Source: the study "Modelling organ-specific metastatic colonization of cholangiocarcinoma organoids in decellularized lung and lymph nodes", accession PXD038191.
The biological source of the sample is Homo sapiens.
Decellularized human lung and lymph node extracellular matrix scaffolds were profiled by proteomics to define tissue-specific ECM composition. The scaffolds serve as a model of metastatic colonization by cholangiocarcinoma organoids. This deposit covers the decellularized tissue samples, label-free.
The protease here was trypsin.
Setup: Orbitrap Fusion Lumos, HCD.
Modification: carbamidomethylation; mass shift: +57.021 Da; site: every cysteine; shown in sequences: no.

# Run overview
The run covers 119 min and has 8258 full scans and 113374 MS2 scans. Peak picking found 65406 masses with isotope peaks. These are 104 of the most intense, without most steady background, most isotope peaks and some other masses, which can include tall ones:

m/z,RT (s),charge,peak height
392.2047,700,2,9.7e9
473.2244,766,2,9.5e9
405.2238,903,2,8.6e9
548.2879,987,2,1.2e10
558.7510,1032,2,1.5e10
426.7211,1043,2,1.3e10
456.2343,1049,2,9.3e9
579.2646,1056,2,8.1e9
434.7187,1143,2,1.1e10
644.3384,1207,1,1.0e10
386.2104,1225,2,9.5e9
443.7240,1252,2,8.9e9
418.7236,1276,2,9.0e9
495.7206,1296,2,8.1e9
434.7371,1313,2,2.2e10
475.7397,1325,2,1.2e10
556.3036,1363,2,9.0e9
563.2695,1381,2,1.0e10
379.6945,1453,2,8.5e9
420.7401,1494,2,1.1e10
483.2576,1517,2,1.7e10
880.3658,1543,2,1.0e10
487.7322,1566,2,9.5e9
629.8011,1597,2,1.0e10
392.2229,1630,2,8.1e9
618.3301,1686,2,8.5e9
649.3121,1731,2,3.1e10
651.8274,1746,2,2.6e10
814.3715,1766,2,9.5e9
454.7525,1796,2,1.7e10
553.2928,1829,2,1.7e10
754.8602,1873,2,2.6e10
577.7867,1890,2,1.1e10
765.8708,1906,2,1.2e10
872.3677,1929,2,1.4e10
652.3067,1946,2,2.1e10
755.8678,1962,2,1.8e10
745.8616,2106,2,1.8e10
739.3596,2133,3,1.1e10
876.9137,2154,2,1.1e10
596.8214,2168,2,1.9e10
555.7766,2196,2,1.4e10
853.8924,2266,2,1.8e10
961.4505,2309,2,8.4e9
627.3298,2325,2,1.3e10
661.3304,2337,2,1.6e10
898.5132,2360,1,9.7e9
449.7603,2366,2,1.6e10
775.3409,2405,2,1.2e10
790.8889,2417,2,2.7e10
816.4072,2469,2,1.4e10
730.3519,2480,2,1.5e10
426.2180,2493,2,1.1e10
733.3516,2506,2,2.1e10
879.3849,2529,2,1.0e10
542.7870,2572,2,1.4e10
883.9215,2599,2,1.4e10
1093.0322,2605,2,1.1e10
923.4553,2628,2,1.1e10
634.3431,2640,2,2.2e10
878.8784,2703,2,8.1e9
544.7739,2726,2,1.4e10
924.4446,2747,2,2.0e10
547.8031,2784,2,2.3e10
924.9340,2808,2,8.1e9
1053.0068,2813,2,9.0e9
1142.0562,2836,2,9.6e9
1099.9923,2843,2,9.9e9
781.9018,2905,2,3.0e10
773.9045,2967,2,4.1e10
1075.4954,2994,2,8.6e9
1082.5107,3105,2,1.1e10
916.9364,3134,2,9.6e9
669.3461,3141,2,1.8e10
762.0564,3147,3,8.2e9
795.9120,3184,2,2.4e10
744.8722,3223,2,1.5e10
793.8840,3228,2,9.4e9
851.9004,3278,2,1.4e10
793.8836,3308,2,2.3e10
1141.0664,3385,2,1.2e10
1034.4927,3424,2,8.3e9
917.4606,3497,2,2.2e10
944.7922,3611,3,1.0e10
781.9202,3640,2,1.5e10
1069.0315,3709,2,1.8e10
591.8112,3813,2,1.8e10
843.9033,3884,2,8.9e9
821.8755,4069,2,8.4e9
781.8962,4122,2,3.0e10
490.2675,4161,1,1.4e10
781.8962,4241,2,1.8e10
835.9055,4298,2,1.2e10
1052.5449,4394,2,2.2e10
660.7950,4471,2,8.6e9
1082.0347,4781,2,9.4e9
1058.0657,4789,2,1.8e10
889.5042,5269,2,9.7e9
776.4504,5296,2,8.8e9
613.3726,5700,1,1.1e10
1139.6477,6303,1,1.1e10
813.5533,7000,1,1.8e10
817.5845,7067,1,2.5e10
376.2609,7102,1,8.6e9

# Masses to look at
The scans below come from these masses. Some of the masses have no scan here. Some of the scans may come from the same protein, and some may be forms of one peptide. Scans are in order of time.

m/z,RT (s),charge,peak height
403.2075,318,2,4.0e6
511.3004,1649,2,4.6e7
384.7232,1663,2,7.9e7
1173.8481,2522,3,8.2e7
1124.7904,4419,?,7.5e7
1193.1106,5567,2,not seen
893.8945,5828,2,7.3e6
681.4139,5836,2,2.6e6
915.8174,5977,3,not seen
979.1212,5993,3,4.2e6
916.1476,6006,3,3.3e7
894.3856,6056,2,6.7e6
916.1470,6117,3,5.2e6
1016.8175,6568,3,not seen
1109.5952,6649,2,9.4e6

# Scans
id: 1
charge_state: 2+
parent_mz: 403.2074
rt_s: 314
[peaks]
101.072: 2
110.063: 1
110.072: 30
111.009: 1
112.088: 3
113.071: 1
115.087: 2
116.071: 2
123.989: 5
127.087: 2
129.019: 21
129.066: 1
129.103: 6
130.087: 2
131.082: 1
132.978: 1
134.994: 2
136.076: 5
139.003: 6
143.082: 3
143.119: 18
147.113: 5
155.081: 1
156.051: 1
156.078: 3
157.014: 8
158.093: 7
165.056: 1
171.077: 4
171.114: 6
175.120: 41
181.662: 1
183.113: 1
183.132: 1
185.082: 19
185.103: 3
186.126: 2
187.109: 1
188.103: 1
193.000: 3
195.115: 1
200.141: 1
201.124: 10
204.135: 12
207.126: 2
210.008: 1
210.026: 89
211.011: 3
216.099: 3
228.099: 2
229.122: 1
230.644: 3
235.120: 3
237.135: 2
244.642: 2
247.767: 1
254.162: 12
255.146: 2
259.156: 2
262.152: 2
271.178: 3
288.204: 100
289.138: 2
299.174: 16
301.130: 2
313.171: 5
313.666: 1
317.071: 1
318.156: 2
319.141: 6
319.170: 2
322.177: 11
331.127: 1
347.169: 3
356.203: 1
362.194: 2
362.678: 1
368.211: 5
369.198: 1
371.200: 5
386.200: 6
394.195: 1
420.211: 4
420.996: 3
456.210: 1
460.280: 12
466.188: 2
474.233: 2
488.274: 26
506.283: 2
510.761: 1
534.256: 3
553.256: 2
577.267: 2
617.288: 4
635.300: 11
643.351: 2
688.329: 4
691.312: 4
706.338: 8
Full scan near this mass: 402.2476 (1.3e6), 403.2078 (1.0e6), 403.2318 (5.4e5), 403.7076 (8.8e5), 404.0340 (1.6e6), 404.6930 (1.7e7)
Identified fragments:
y1-H2O+	129.103
y1-NH3+	130.087
a2+	143.119
y1+	147.113
b2+	171.114
y2-H2O+	186.126
y2-NH3+	187.109
y2+	204.135
y6++	318.156
b4+	386.200
y4+	420.211
y5+	534.256
y6-H2O+	617.288
y6+	635.300
y7-H2O+	688.329
y7+	706.338
Rank 1: VATNTDGK
Confidence in the match: 0.90
Alternatives: none
From: Fibrinogen beta chain (FGB, P02675)

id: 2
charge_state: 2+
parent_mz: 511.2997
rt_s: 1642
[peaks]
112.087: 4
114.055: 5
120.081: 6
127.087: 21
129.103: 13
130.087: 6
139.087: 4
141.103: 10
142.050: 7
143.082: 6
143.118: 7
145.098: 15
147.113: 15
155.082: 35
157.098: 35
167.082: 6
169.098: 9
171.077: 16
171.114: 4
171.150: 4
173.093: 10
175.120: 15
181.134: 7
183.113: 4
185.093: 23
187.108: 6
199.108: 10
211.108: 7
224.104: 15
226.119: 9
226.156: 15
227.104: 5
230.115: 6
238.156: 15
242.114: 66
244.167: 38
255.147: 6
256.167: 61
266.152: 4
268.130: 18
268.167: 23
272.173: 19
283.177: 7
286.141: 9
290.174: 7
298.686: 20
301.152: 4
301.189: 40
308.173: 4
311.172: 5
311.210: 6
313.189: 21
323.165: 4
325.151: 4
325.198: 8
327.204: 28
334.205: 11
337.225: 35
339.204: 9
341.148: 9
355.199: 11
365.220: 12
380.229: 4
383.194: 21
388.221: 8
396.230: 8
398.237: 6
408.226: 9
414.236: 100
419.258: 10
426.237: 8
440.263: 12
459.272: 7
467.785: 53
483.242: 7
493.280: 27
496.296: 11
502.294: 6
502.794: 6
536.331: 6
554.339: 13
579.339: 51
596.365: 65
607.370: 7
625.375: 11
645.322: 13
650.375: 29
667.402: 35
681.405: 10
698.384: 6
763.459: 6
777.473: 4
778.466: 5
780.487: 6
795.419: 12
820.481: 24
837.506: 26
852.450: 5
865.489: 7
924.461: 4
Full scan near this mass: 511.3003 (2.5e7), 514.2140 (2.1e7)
Identified fragments:
R-NH3 immonium	112.087
a2+	157.098
b2-H2O+	167.082
y1+	175.120
b2+	185.093
b3-H2O+	224.104
b3+	242.114
y2-NH3+	255.147
int. PGL	268.167
y2+	272.173
y5-NH3++	290.174
y5++	298.686
int. PAR	325.198
a4+	327.204
y6++	334.205
int. PGLA	339.204
b4+	355.199
b5-H2O+	408.226
y8++	419.258
b5+	426.237
y9-NH3++	459.272
y9++	467.785
prec-H2O++	502.294
prec-H2O++ isotope	502.794
y5-NH3+	579.339
y5+	596.365
y6-NH3+	650.375
y6+	667.402
y7-NH3+	763.459
y7+	780.487
y8-NH3+	820.481
y8+	837.506
Rank 1: SPGLAPARPR
Confidence in the match: 0.99
Alternatives: none
From: Epidermal growth factor-like protein 7 (EGFL7, Q9UHF1)

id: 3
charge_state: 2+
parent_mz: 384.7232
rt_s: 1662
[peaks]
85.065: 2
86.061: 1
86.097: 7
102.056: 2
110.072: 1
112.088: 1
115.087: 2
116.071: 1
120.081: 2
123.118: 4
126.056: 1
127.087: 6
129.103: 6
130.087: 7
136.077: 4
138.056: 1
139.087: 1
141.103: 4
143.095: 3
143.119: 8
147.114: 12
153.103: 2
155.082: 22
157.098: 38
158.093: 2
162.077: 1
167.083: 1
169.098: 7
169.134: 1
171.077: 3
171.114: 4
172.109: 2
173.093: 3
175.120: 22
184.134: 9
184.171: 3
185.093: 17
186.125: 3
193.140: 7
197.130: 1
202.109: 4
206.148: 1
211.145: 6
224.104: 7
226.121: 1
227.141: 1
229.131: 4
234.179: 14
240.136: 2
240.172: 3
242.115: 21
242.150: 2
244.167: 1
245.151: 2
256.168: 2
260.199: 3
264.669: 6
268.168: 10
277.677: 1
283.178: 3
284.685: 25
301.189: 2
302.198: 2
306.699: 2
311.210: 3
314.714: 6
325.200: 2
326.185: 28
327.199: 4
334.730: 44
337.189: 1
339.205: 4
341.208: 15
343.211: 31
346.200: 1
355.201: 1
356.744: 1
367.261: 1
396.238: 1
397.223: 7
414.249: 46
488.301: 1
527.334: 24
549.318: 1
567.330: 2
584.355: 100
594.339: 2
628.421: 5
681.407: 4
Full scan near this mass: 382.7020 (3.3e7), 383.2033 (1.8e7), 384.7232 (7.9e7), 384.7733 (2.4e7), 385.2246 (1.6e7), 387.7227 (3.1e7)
Relative to scan 2, this peptide measures about 253.15 Da lighter. The peaks in common include scan 2's b2+, b3+, b4+ and y1+. Shifted by that mass, divided by the ion's charge: scan 2's y5+ to 343.211 (y3+ here), y6+ to 414.249 (y4+ here), y7+ to 527.334 (y5+ here), y8+ to 584.355 (y6+ here), y9++ to 341.208 (y7++ here).
Identified fragments:
L/I immonium	86.097
R-NH3 immonium	112.088
int. PG-CO	127.087
int. AP-CO	141.103
int. GL-CO	143.119
int. PG	155.082
a2+	157.098
y1-NH3+	158.093
b2-H2O+	167.083
int. AP	169.098
int. GL	171.114
y1+	175.120
b2+	185.093
b3-H2O+	224.104
y2-NH3+	229.131
int. APA	240.136
b3+	242.115
int. GLA	242.150
int. PGL	268.168
y3-H2O+	325.200
y3-NH3+	326.185
b4-H2O+	337.189
int. PGLA	339.205
y7++	341.208
y3+	343.211
b4+	355.201
y4-H2O+	396.238
y4-NH3+	397.223
y4+	414.249
y5+	527.334
y6-NH3+	567.330
y6+	584.355
y7+	681.407
Rank 1: SPGLAPAR
Confidence in the match: 0.99
Alternatives: none
From: Epidermal growth factor-like protein 7 (EGFL7, Q9UHF1)

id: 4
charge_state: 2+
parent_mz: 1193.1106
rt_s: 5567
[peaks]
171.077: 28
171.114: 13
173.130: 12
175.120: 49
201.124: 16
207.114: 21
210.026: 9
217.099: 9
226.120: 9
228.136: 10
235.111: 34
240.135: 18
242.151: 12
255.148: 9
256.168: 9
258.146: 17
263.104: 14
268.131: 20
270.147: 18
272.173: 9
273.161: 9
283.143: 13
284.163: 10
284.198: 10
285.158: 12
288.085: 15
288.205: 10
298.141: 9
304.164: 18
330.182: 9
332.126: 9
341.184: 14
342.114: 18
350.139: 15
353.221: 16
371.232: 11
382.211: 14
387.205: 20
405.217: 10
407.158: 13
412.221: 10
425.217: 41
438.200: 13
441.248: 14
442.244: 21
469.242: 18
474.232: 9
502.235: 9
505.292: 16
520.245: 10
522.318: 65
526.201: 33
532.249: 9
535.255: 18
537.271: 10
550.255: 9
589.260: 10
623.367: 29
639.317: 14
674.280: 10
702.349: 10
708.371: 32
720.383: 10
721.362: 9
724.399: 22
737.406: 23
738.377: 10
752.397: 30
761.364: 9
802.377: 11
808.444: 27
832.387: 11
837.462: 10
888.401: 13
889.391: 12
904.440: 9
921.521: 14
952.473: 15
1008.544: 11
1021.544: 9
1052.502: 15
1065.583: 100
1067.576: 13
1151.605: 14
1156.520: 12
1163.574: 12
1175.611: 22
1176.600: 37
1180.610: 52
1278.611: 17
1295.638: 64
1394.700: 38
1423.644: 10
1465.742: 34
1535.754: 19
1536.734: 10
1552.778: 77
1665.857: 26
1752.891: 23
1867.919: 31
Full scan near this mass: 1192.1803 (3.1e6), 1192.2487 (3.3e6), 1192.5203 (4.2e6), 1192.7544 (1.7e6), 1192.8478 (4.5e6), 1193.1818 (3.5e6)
Identified fragments:
b2+	171.114
int. LS-CO	173.130
y1+	175.120
int. LS	201.124
int. SF-CO	207.114
int. SF-H2O	217.099
int. SF	235.111
int. GLS-H2O	240.135
int. GLS	258.146
int. FN[+0.9840]	263.104
b3+	284.198
int. DN[+0.9840]G	288.085
y2+	288.205
b4-H2O+	353.221
b4+	371.232
int. GLSF	405.217
y4-NH3+	505.292
y4+	522.318
y5+	623.367
y12-H2O++	639.317
b7-H2O+	702.349
y6-NH3+	720.383
y6+	737.406
y7+	808.444
y8+	921.521
y10+	1065.583
y11-NH3+	1163.574
y11+	1180.610
y12-NH3+	1278.611
y12+	1295.638
y13+	1394.700
y14+	1465.742
y15-NH3+	1535.754
y15+	1552.778
y16+	1665.857
y17+	1752.891
y18+	1867.919
Rank 1: LGLSFN[+0.9840]SISAVDN[+0.9840]GSLANTPHLR
Confidence in the match: 0.99
Alternatives: none
From: Decorin (DCN, P07585)

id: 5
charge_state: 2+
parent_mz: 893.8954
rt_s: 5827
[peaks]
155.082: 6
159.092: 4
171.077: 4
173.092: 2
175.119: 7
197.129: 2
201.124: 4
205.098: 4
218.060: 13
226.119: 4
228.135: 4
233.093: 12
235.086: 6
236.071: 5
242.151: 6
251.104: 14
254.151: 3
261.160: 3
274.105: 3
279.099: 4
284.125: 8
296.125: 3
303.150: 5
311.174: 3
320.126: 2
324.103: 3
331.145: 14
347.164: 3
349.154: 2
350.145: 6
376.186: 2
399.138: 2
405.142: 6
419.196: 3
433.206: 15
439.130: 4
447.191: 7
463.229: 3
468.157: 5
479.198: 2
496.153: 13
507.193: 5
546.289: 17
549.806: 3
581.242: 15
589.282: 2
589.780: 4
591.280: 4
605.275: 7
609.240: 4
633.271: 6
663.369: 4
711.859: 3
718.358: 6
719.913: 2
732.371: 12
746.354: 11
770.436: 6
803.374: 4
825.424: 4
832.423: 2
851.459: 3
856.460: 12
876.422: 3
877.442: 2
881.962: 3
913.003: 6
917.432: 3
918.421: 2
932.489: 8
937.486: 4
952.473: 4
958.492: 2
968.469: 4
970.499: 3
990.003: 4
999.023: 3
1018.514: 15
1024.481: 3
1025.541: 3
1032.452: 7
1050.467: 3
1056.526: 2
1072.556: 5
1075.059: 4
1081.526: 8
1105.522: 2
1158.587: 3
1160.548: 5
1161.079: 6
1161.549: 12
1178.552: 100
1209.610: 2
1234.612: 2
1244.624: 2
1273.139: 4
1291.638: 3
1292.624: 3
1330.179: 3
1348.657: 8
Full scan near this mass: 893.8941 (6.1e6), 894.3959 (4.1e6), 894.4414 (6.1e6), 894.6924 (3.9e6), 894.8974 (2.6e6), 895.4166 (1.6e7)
Identified fragments:
W immonium	159.092
a2+	251.104
b2+	279.099
int. PGE	284.125
int. CGL	331.145
y3+	376.186
y4+	433.206
b3+	439.130
int. PGEY	447.191
a4+	468.157
int. EYW	479.198
b4+	496.153
y5+	546.289
a5+	581.242
y10++	589.780
b5+	609.240
int. PGEYW	633.271
y6+	732.371
int. PGEYWL	746.354
y8+	1024.481
y10-H2O+	1160.548
y10+	1178.552
y11+	1291.638
y12+	1348.657
Rank 1: N[+0.9840]YCGLPGEYWLGNDK
Confidence in the match: 0.98
Alternatives: none
From: Fibrinogen beta chain (FGB, P02675)

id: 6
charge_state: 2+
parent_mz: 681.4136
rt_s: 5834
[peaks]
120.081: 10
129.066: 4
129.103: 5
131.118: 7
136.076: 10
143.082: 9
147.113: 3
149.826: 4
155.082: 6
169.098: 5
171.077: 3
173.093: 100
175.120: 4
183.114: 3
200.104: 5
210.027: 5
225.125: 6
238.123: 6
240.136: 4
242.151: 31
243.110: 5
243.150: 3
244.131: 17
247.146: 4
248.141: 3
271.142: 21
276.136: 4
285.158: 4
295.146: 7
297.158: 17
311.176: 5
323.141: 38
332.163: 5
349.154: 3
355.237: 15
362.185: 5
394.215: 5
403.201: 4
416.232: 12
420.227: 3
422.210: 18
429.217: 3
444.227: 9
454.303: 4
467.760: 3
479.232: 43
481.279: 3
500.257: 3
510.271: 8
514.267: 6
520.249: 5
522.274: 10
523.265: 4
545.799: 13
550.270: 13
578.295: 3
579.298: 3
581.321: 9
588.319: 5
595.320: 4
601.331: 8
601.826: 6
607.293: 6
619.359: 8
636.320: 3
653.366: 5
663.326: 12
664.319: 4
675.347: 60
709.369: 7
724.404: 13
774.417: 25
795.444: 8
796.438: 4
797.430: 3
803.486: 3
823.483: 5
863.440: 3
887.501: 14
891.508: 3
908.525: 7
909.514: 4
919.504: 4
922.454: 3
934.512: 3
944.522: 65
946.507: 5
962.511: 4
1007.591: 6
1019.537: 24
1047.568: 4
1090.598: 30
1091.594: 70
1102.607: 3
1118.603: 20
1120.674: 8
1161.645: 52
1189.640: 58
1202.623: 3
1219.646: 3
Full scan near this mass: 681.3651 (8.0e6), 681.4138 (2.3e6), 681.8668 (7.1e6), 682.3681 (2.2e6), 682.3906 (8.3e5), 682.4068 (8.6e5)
Identified fragments:
b2-NH3+	225.125
b2+	242.151
b3+	355.237
b4+	454.303
y5+	514.267
y7+	724.404
y8+	795.444
y9+	908.525
y10+	1007.591
y11+	1120.674
Rank 1: LQLVLAPLHSLAS
Confidence in the match: 0.60
Alternatives: another sequence or form, probability 0.40
From: Epidermal growth factor-like protein 7 (EGFL7, Q9UHF1), if the peptide is right

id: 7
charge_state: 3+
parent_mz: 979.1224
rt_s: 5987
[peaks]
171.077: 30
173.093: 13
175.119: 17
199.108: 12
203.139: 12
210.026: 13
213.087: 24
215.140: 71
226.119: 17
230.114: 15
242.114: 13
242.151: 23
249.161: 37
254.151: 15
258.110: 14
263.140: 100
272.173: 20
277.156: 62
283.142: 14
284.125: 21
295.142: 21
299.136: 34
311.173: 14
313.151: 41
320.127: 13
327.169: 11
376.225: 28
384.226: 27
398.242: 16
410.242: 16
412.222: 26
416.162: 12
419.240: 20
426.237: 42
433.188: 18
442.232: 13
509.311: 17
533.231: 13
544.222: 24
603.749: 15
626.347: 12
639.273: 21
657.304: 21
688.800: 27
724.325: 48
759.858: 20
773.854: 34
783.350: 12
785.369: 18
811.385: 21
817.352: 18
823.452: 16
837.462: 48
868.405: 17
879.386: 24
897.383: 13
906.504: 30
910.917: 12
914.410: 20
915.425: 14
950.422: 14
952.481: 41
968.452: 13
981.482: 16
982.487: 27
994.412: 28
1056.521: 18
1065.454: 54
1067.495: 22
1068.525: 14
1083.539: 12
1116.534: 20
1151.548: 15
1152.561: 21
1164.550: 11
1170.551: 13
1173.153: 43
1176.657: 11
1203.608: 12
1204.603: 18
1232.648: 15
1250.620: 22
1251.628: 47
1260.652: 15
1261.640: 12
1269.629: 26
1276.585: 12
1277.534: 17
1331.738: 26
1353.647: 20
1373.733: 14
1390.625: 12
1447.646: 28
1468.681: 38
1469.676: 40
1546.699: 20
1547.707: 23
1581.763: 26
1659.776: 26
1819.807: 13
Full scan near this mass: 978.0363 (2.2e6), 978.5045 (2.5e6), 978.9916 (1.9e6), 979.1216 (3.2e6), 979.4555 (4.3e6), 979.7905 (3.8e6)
Identified fragments:
y2+	203.139
b3+	284.125
y4-H2O+	442.232
b11++	533.231
b13++	639.273
b15++	724.325
b16++	773.854
b9+	879.386
b10+	950.422
b11+	1065.454
y10+	1116.534
y11+	1276.585
b13+	1277.534
b14+	1390.625
b15+	1447.646
b16+	1546.699
b16+ isotope	1547.707
b17+	1659.776
b18+	1819.807
Rank 1: APDAGGCLHADPDLGVLCPTGCQLQEAL
Confidence in the match: 0.90
Alternatives: none
From: Fibrinogen beta chain (FGB, P02675)

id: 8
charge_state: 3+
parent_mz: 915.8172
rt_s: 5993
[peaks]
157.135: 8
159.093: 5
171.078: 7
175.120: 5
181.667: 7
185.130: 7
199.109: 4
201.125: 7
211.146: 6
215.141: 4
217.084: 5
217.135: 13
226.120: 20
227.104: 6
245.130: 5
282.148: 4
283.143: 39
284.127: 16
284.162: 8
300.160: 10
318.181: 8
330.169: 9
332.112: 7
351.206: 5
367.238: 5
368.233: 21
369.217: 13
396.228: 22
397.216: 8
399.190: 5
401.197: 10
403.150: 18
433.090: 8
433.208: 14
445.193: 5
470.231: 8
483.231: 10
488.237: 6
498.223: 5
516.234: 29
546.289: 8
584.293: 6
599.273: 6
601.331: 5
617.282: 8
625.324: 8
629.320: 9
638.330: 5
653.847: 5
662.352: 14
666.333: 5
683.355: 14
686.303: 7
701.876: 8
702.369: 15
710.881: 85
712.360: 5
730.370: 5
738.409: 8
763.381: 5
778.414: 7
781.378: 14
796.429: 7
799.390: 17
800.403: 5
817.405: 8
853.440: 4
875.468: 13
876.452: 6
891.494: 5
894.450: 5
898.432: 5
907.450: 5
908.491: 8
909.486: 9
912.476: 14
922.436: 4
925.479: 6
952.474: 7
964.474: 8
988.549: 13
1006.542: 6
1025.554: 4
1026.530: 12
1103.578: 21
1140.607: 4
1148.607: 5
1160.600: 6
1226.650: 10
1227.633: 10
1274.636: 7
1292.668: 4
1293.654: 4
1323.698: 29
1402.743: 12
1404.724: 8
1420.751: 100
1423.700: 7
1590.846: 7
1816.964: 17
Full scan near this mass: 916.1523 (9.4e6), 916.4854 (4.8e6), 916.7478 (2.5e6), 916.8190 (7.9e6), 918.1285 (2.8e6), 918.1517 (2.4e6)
Identified fragments:
a2+	157.135
b2+	185.130
int. SI	201.125
int. IP	211.146
int. IT	215.141
int. DT	217.084
int. PQ	226.120
b3-H2O+	282.148
int. PQG	283.143
b3+	300.160
y3+	318.181
int. TN[+0.9840]I	330.169
int. DTN[+0.9840]	332.112
int. IPQG	396.228
int. ADTN[+0.9840]	403.150
y4+	433.208
int. DTN[+0.9840]I	445.193
a5+	488.237
b5-H2O+	498.223
b5+	516.234
y5+	546.289
int. PPSLTE	625.324
b6+	629.320
y12-NH3++	653.847
y12++	662.352
y6-NH3+	666.333
y6+	683.355
y13-H2O++	701.876
y13-NH3++	702.369
y13++	710.881
b7-H2O+	712.360
b7+	730.370
y7-H2O+	778.414
y7+	796.429
b8-H2O+	799.390
b8+	817.405
y17++	908.491
b9-H2O+	912.476
y8+	925.479
y9+	1026.530
b22-NH3++	1148.607
y11+	1226.650
y12+	1323.698
y13-H2O+	1402.743
y13+	1420.751
y15+	1590.846
Rank 1: IADTN[+0.9840]ITSIPQGLPPSLTELHLDGNK
Confidence in the match: 0.98
Alternatives: none
From: Decorin (DCN, P07585)

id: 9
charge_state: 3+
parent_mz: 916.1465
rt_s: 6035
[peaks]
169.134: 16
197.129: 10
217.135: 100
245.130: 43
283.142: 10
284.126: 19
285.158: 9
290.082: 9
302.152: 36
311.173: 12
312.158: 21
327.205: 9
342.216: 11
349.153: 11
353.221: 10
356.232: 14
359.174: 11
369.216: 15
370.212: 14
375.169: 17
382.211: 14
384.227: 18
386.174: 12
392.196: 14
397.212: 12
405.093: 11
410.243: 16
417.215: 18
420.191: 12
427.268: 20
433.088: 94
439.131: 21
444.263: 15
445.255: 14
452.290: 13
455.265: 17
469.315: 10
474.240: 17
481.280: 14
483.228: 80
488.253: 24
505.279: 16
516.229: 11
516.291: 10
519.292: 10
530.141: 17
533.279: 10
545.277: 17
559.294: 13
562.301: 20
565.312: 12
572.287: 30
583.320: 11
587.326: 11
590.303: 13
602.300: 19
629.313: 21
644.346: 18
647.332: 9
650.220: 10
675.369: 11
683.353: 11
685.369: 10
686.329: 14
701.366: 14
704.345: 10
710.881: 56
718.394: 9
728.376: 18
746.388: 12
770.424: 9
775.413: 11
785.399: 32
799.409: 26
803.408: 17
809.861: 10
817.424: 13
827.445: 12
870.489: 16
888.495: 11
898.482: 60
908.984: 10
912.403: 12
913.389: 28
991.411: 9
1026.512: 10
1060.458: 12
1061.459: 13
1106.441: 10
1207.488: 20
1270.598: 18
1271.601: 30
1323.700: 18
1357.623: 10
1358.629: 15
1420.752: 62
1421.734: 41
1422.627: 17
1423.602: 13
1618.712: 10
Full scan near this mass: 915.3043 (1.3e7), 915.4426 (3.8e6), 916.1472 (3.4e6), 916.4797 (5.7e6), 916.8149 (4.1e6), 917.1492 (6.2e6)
Compared with scan 8, this peptide measures about 0.99 Da heavier. Recurring here: that scan's b5+, b6+, y6+, y12+, y13+ and y13++. Moved by the same mass, divided by the ion's charge: scan 8's y17++ to 908.984.
Identified fragments:
b5+	516.229
b6+	629.313
y6+	683.353
y13++	710.881
y17++	908.984
y12+	1323.700
y13+	1420.752
Rank 1: IADTN[+0.9840]ITSIPQ[+0.9840]GLPPSLTELHLDGNK
Confidence in the match: 0.70
Alternatives: another sequence or form, probability 0.30
From: Decorin (DCN, P07585), if the peptide is right

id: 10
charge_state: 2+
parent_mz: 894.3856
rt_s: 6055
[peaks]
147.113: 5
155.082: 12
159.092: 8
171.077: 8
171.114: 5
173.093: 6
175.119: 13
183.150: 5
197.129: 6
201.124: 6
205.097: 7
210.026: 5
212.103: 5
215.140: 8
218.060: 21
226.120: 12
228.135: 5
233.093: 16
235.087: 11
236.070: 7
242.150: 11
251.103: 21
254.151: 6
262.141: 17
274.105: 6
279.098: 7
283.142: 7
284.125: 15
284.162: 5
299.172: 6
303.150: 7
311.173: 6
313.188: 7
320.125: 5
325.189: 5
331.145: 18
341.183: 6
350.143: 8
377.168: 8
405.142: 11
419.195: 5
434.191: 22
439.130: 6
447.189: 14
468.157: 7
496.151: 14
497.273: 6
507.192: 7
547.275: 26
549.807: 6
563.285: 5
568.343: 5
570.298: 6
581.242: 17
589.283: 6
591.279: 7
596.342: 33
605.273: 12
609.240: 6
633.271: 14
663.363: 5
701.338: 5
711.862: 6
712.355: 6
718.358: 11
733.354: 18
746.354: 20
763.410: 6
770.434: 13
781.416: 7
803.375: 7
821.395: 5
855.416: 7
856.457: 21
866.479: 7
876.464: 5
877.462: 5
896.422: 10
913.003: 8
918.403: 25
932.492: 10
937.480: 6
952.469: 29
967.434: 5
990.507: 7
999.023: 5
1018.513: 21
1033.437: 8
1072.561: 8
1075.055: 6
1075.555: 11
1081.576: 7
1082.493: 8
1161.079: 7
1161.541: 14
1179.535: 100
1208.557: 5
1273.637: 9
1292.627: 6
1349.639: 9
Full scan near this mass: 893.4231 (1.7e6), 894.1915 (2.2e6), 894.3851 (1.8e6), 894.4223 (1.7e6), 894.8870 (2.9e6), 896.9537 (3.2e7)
Against scan 5, the neutral mass is about 0.98 Da heavier. The peaks in common include scan 5's b2+, b3+, b4+ and b5+. Moved by the same mass: scan 5's y3+ to 377.168, y4+ to 434.191, y5+ to 547.275, y6+ to 733.354, y10+ to 1179.535.
Identified fragments:
y1+	147.113
W immonium	159.092
a2+	251.103
y2+	262.141
b2+	279.098
int. PGE	284.125
int. GLPG	325.189
int. CGL	331.145
y3+	377.168
y4+	434.191
b3+	439.130
int. PGEY	447.189
a4+	468.157
b4+	496.151
y5+	547.275
a5+	581.242
b5+	609.240
int. PGEYW	633.271
y6+	733.354
int. PGEYWL	746.354
y7+	896.422
y9+	1082.493
y10+	1179.535
y11+	1292.627
y12+	1349.639
Rank 1: N[+0.9840]YCGLPGEYWLGN[+0.9840]DK
Confidence in the match: 0.98
Alternatives: none
From: Fibrinogen beta chain (FGB, P02675)

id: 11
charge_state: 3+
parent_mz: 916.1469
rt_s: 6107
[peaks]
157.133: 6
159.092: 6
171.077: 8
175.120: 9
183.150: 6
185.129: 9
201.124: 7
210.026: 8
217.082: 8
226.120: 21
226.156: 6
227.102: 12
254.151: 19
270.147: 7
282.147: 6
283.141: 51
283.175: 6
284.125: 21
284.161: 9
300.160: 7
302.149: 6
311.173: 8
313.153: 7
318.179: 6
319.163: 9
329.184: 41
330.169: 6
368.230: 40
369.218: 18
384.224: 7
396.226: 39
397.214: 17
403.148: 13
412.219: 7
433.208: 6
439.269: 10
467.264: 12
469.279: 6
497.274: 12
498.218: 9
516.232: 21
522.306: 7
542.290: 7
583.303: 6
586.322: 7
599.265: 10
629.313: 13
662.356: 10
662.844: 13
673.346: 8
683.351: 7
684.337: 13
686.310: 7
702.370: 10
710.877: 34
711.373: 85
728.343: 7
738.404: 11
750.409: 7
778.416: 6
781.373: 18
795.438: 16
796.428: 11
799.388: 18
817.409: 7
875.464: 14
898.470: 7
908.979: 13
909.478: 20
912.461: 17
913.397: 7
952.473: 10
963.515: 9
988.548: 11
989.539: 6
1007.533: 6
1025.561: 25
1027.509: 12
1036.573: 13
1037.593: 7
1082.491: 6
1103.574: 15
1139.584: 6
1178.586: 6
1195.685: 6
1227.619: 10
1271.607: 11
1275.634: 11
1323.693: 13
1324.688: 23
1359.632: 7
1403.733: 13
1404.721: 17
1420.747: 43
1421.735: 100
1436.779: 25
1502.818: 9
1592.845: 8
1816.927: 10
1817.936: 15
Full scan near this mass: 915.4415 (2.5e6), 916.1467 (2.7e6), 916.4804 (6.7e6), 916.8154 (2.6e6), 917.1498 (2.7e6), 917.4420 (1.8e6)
Compared with scan 8, the neutral mass is about 0.99 Da heavier. Recurring here: that scan's b2+, b3+, b5+, b6+ and b8+. Moved by the same mass: that scan's y3+ to 319.163, y6+ to 684.337, y9+ to 1027.509, y11+ to 1227.619, y12+ to 1324.688.
Identified fragments:
a2+	157.133
b2+	185.129
b3-H2O+	282.147
int. PQG	283.141
b3+	300.160
y3+	319.163
int. TN[+0.9840]I	330.169
int. IPQG	396.226
int. ADTN[+0.9840]	403.148
b5-H2O+	498.218
b5+	516.232
b6+	629.313
y12++	662.844
y6+	684.337
y13-H2O++	702.370
y13++	711.373
y15++	796.428
b8-H2O+	799.388
b8+	817.409
y17++	908.979
y17++ isotope	909.478
b9-H2O+	912.461
y9+	1027.509
y11+	1227.619
y12+	1324.688
y13-H2O+	1403.733
b14-H2O+	1404.721
y13+	1421.735
y17+	1816.927
y17+ isotope	1817.936
Rank 1: IADTN[+0.9840]ITSIPQGLPPSLTELHLDGN[+0.9840]K
Confidence in the match: 0.95
Alternatives: none
From: Decorin (DCN, P07585)

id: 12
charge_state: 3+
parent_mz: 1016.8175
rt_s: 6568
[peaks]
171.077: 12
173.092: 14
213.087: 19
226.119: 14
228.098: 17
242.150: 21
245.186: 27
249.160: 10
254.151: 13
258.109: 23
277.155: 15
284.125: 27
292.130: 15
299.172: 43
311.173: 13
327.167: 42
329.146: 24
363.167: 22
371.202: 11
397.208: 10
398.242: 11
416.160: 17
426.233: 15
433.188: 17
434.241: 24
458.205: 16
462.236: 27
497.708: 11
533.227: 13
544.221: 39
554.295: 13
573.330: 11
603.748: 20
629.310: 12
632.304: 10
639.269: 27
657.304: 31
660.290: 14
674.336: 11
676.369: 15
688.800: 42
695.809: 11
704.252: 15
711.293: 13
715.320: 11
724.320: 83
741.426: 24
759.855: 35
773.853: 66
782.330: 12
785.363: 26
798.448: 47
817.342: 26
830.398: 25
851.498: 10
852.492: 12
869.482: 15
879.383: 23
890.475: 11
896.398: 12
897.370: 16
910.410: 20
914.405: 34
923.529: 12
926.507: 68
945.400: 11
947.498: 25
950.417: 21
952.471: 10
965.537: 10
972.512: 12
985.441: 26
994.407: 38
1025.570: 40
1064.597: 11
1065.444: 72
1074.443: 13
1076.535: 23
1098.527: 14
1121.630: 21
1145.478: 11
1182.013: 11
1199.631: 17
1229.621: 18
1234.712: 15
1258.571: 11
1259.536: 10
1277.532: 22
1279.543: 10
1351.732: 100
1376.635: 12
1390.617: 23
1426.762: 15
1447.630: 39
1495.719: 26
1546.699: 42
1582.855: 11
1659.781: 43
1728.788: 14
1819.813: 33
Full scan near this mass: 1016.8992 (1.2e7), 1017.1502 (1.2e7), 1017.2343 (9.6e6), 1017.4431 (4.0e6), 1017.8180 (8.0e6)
Against scan 7, the neutral mass is about 113.09 Da heavier. Recurring here: that scan's b13++, b14+, b15+, b15++, b16+, b16++, b17+ and b18+. Moved by the same mass: that scan's y10+ to 1229.621 (y11+ here).
Identified fragments:
y2+	245.186
b3+	284.125
int. QEA	329.146
int. CPTG	416.160
b11++	533.227
int. PTGCQ	544.221
y5+	573.330
b13++	639.269
int. PTGCQL	657.304
b14++	695.809
b15-H2O++	715.320
b15++	724.320
b16++	773.853
b17++	830.398
b9+	879.383
b18++	910.410
b10+	950.417
b11+	1065.444
b23++	1182.013
y11+	1229.621
b13+	1277.532
b14+	1390.617
b15+	1447.630
b16+	1546.699
b17+	1659.781
b18+	1819.813
Rank 1: APDAGGCLHADPDLGVLCPTGCQLQEALL
Confidence in the match: 0.90
Alternatives: none
From: Fibrinogen beta chain (FGB, P02675)

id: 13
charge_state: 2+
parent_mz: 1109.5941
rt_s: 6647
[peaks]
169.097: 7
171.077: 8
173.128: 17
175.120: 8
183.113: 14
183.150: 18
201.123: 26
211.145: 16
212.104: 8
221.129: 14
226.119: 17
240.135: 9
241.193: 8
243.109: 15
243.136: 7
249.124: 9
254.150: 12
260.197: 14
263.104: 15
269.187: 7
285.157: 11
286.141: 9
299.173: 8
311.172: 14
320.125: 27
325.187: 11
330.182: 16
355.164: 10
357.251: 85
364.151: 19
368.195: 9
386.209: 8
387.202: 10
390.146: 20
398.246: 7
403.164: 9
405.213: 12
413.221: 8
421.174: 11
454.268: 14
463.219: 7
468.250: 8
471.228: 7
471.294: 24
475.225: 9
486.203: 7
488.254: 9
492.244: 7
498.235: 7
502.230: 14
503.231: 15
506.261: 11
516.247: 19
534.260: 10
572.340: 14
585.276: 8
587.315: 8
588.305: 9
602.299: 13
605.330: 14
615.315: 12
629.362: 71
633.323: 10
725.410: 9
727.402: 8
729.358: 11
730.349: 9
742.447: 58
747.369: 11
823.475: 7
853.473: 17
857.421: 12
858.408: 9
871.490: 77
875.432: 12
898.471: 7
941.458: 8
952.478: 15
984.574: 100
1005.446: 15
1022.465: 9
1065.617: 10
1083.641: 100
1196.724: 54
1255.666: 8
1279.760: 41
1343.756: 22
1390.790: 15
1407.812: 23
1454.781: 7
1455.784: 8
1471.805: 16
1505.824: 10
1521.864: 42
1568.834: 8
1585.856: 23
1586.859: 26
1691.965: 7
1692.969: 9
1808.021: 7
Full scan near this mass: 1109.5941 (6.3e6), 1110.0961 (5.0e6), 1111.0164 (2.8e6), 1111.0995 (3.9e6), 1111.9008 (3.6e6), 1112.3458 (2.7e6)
Identified fragments:
a2+	173.128
b2-H2O+	183.113
int. PL-CO	183.150
b2+	201.123
int. PL	211.145
int. NP	212.104
int. TF-CO	221.129
int. NQ	243.109
int. IE	243.136
int. TF	249.124
y2+	260.197
int. FN[+0.9840]	263.104
int. GLN	285.157
int. N[+0.9840]GL	286.141
int. FN[+0.9840]G	320.125
int. NPL	325.187
b3-H2O+	330.182
y3+	357.251
int. TFN[+0.9840]	364.151
int. NQM[+15.9949]	390.146
int. TFN[+0.9840]G	421.174
y4-NH3+	454.268
b4+	463.219
y4+	471.294
int. QM[+15.9949]IV	488.254
b5-H2O+	502.230
int. LNQM[+15.9949]	503.231
y5+	572.340
a6+	605.330
b6-H2O+	615.315
y6+	629.362
b6+	633.323
y13-H2O++	727.402
b7-H2O+	729.358
b7-NH3+	730.349
y7+	742.447
b7+	747.369
y8-H2O+	853.473
b8-H2O+	857.421
b8-NH3+	858.408
y8+	871.490
b8+	875.432
y9+	984.574
b9-NH3+	1005.446
b9+	1022.465
y10+	1083.641
y11+	1196.724
y12-CH4SO+	1279.760
y12+	1343.756
y13-NH3+	1454.781
y13-NH3+ isotope	1455.784
y14-CH4SO+	1521.864
y14-NH3+	1568.834
y14+	1585.856
y14+ isotope	1586.859
y16-CH4SO+	1691.965
y16-CH4SO+ isotope	1692.969
Rank 1: VTFN[+0.9840]GLNQM[+15.9949]IVIELGTNPLK
Confidence in the match: 0.99
Alternatives: none
From: Decorin (DCN, P07585)

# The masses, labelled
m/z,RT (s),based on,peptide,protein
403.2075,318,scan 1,VATNTDGK,FGB
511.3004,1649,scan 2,SPGLAPARPR,EGFL7
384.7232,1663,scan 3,SPGLAPAR,EGFL7
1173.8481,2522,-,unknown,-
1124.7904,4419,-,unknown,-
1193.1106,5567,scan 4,LGLSFN[+0.9840]SISAVDN[+0.9840]GSLANTPHLR,DCN
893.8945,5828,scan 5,N[+0.9840]YCGLPGEYWLGNDK,FGB
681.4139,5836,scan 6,LQLVLAPLHSLAS (uncertain),"EGFL7, if the peptide is right"
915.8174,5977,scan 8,IADTN[+0.9840]ITSIPQGLPPSLTELHLDGNK,DCN
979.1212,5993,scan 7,APDAGGCLHADPDLGVLCPTGCQLQEAL,FGB
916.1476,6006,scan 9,IADTN[+0.9840]ITSIPQ[+0.9840]GLPPSLTELHLDGNK (uncertain),"DCN, if the peptide is right"
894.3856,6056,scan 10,N[+0.9840]YCGLPGEYWLGN[+0.9840]DK,FGB
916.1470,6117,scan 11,IADTN[+0.9840]ITSIPQGLPPSLTELHLDGN[+0.9840]K,DCN
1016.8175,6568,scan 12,APDAGGCLHADPDLGVLCPTGCQLQEALL,FGB
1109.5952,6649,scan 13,VTFN[+0.9840]GLNQM[+15.9949]IVIELGTNPLK,DCN

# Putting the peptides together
- Scans 1, 5, 7, 10 and 12: 4 peptides of Fibrinogen beta chain (FGB, P02675). These scans cover residues 89-117 and 306-328 of its 491 residues.
- Scans 2 and 3: 2 peptides of Epidermal growth factor-like protein 7 (EGFL7, Q9UHF1). These scans cover residues 76-85 of its 273 residues. Scan 6 may belong here too.
- Scans 4, 8, 11 and 13: 3 peptides of Decorin (DCN, P07585). These scans cover residues 168-187, 207-232 and 250-272 of its 359 residues. Scan 9 may belong here too.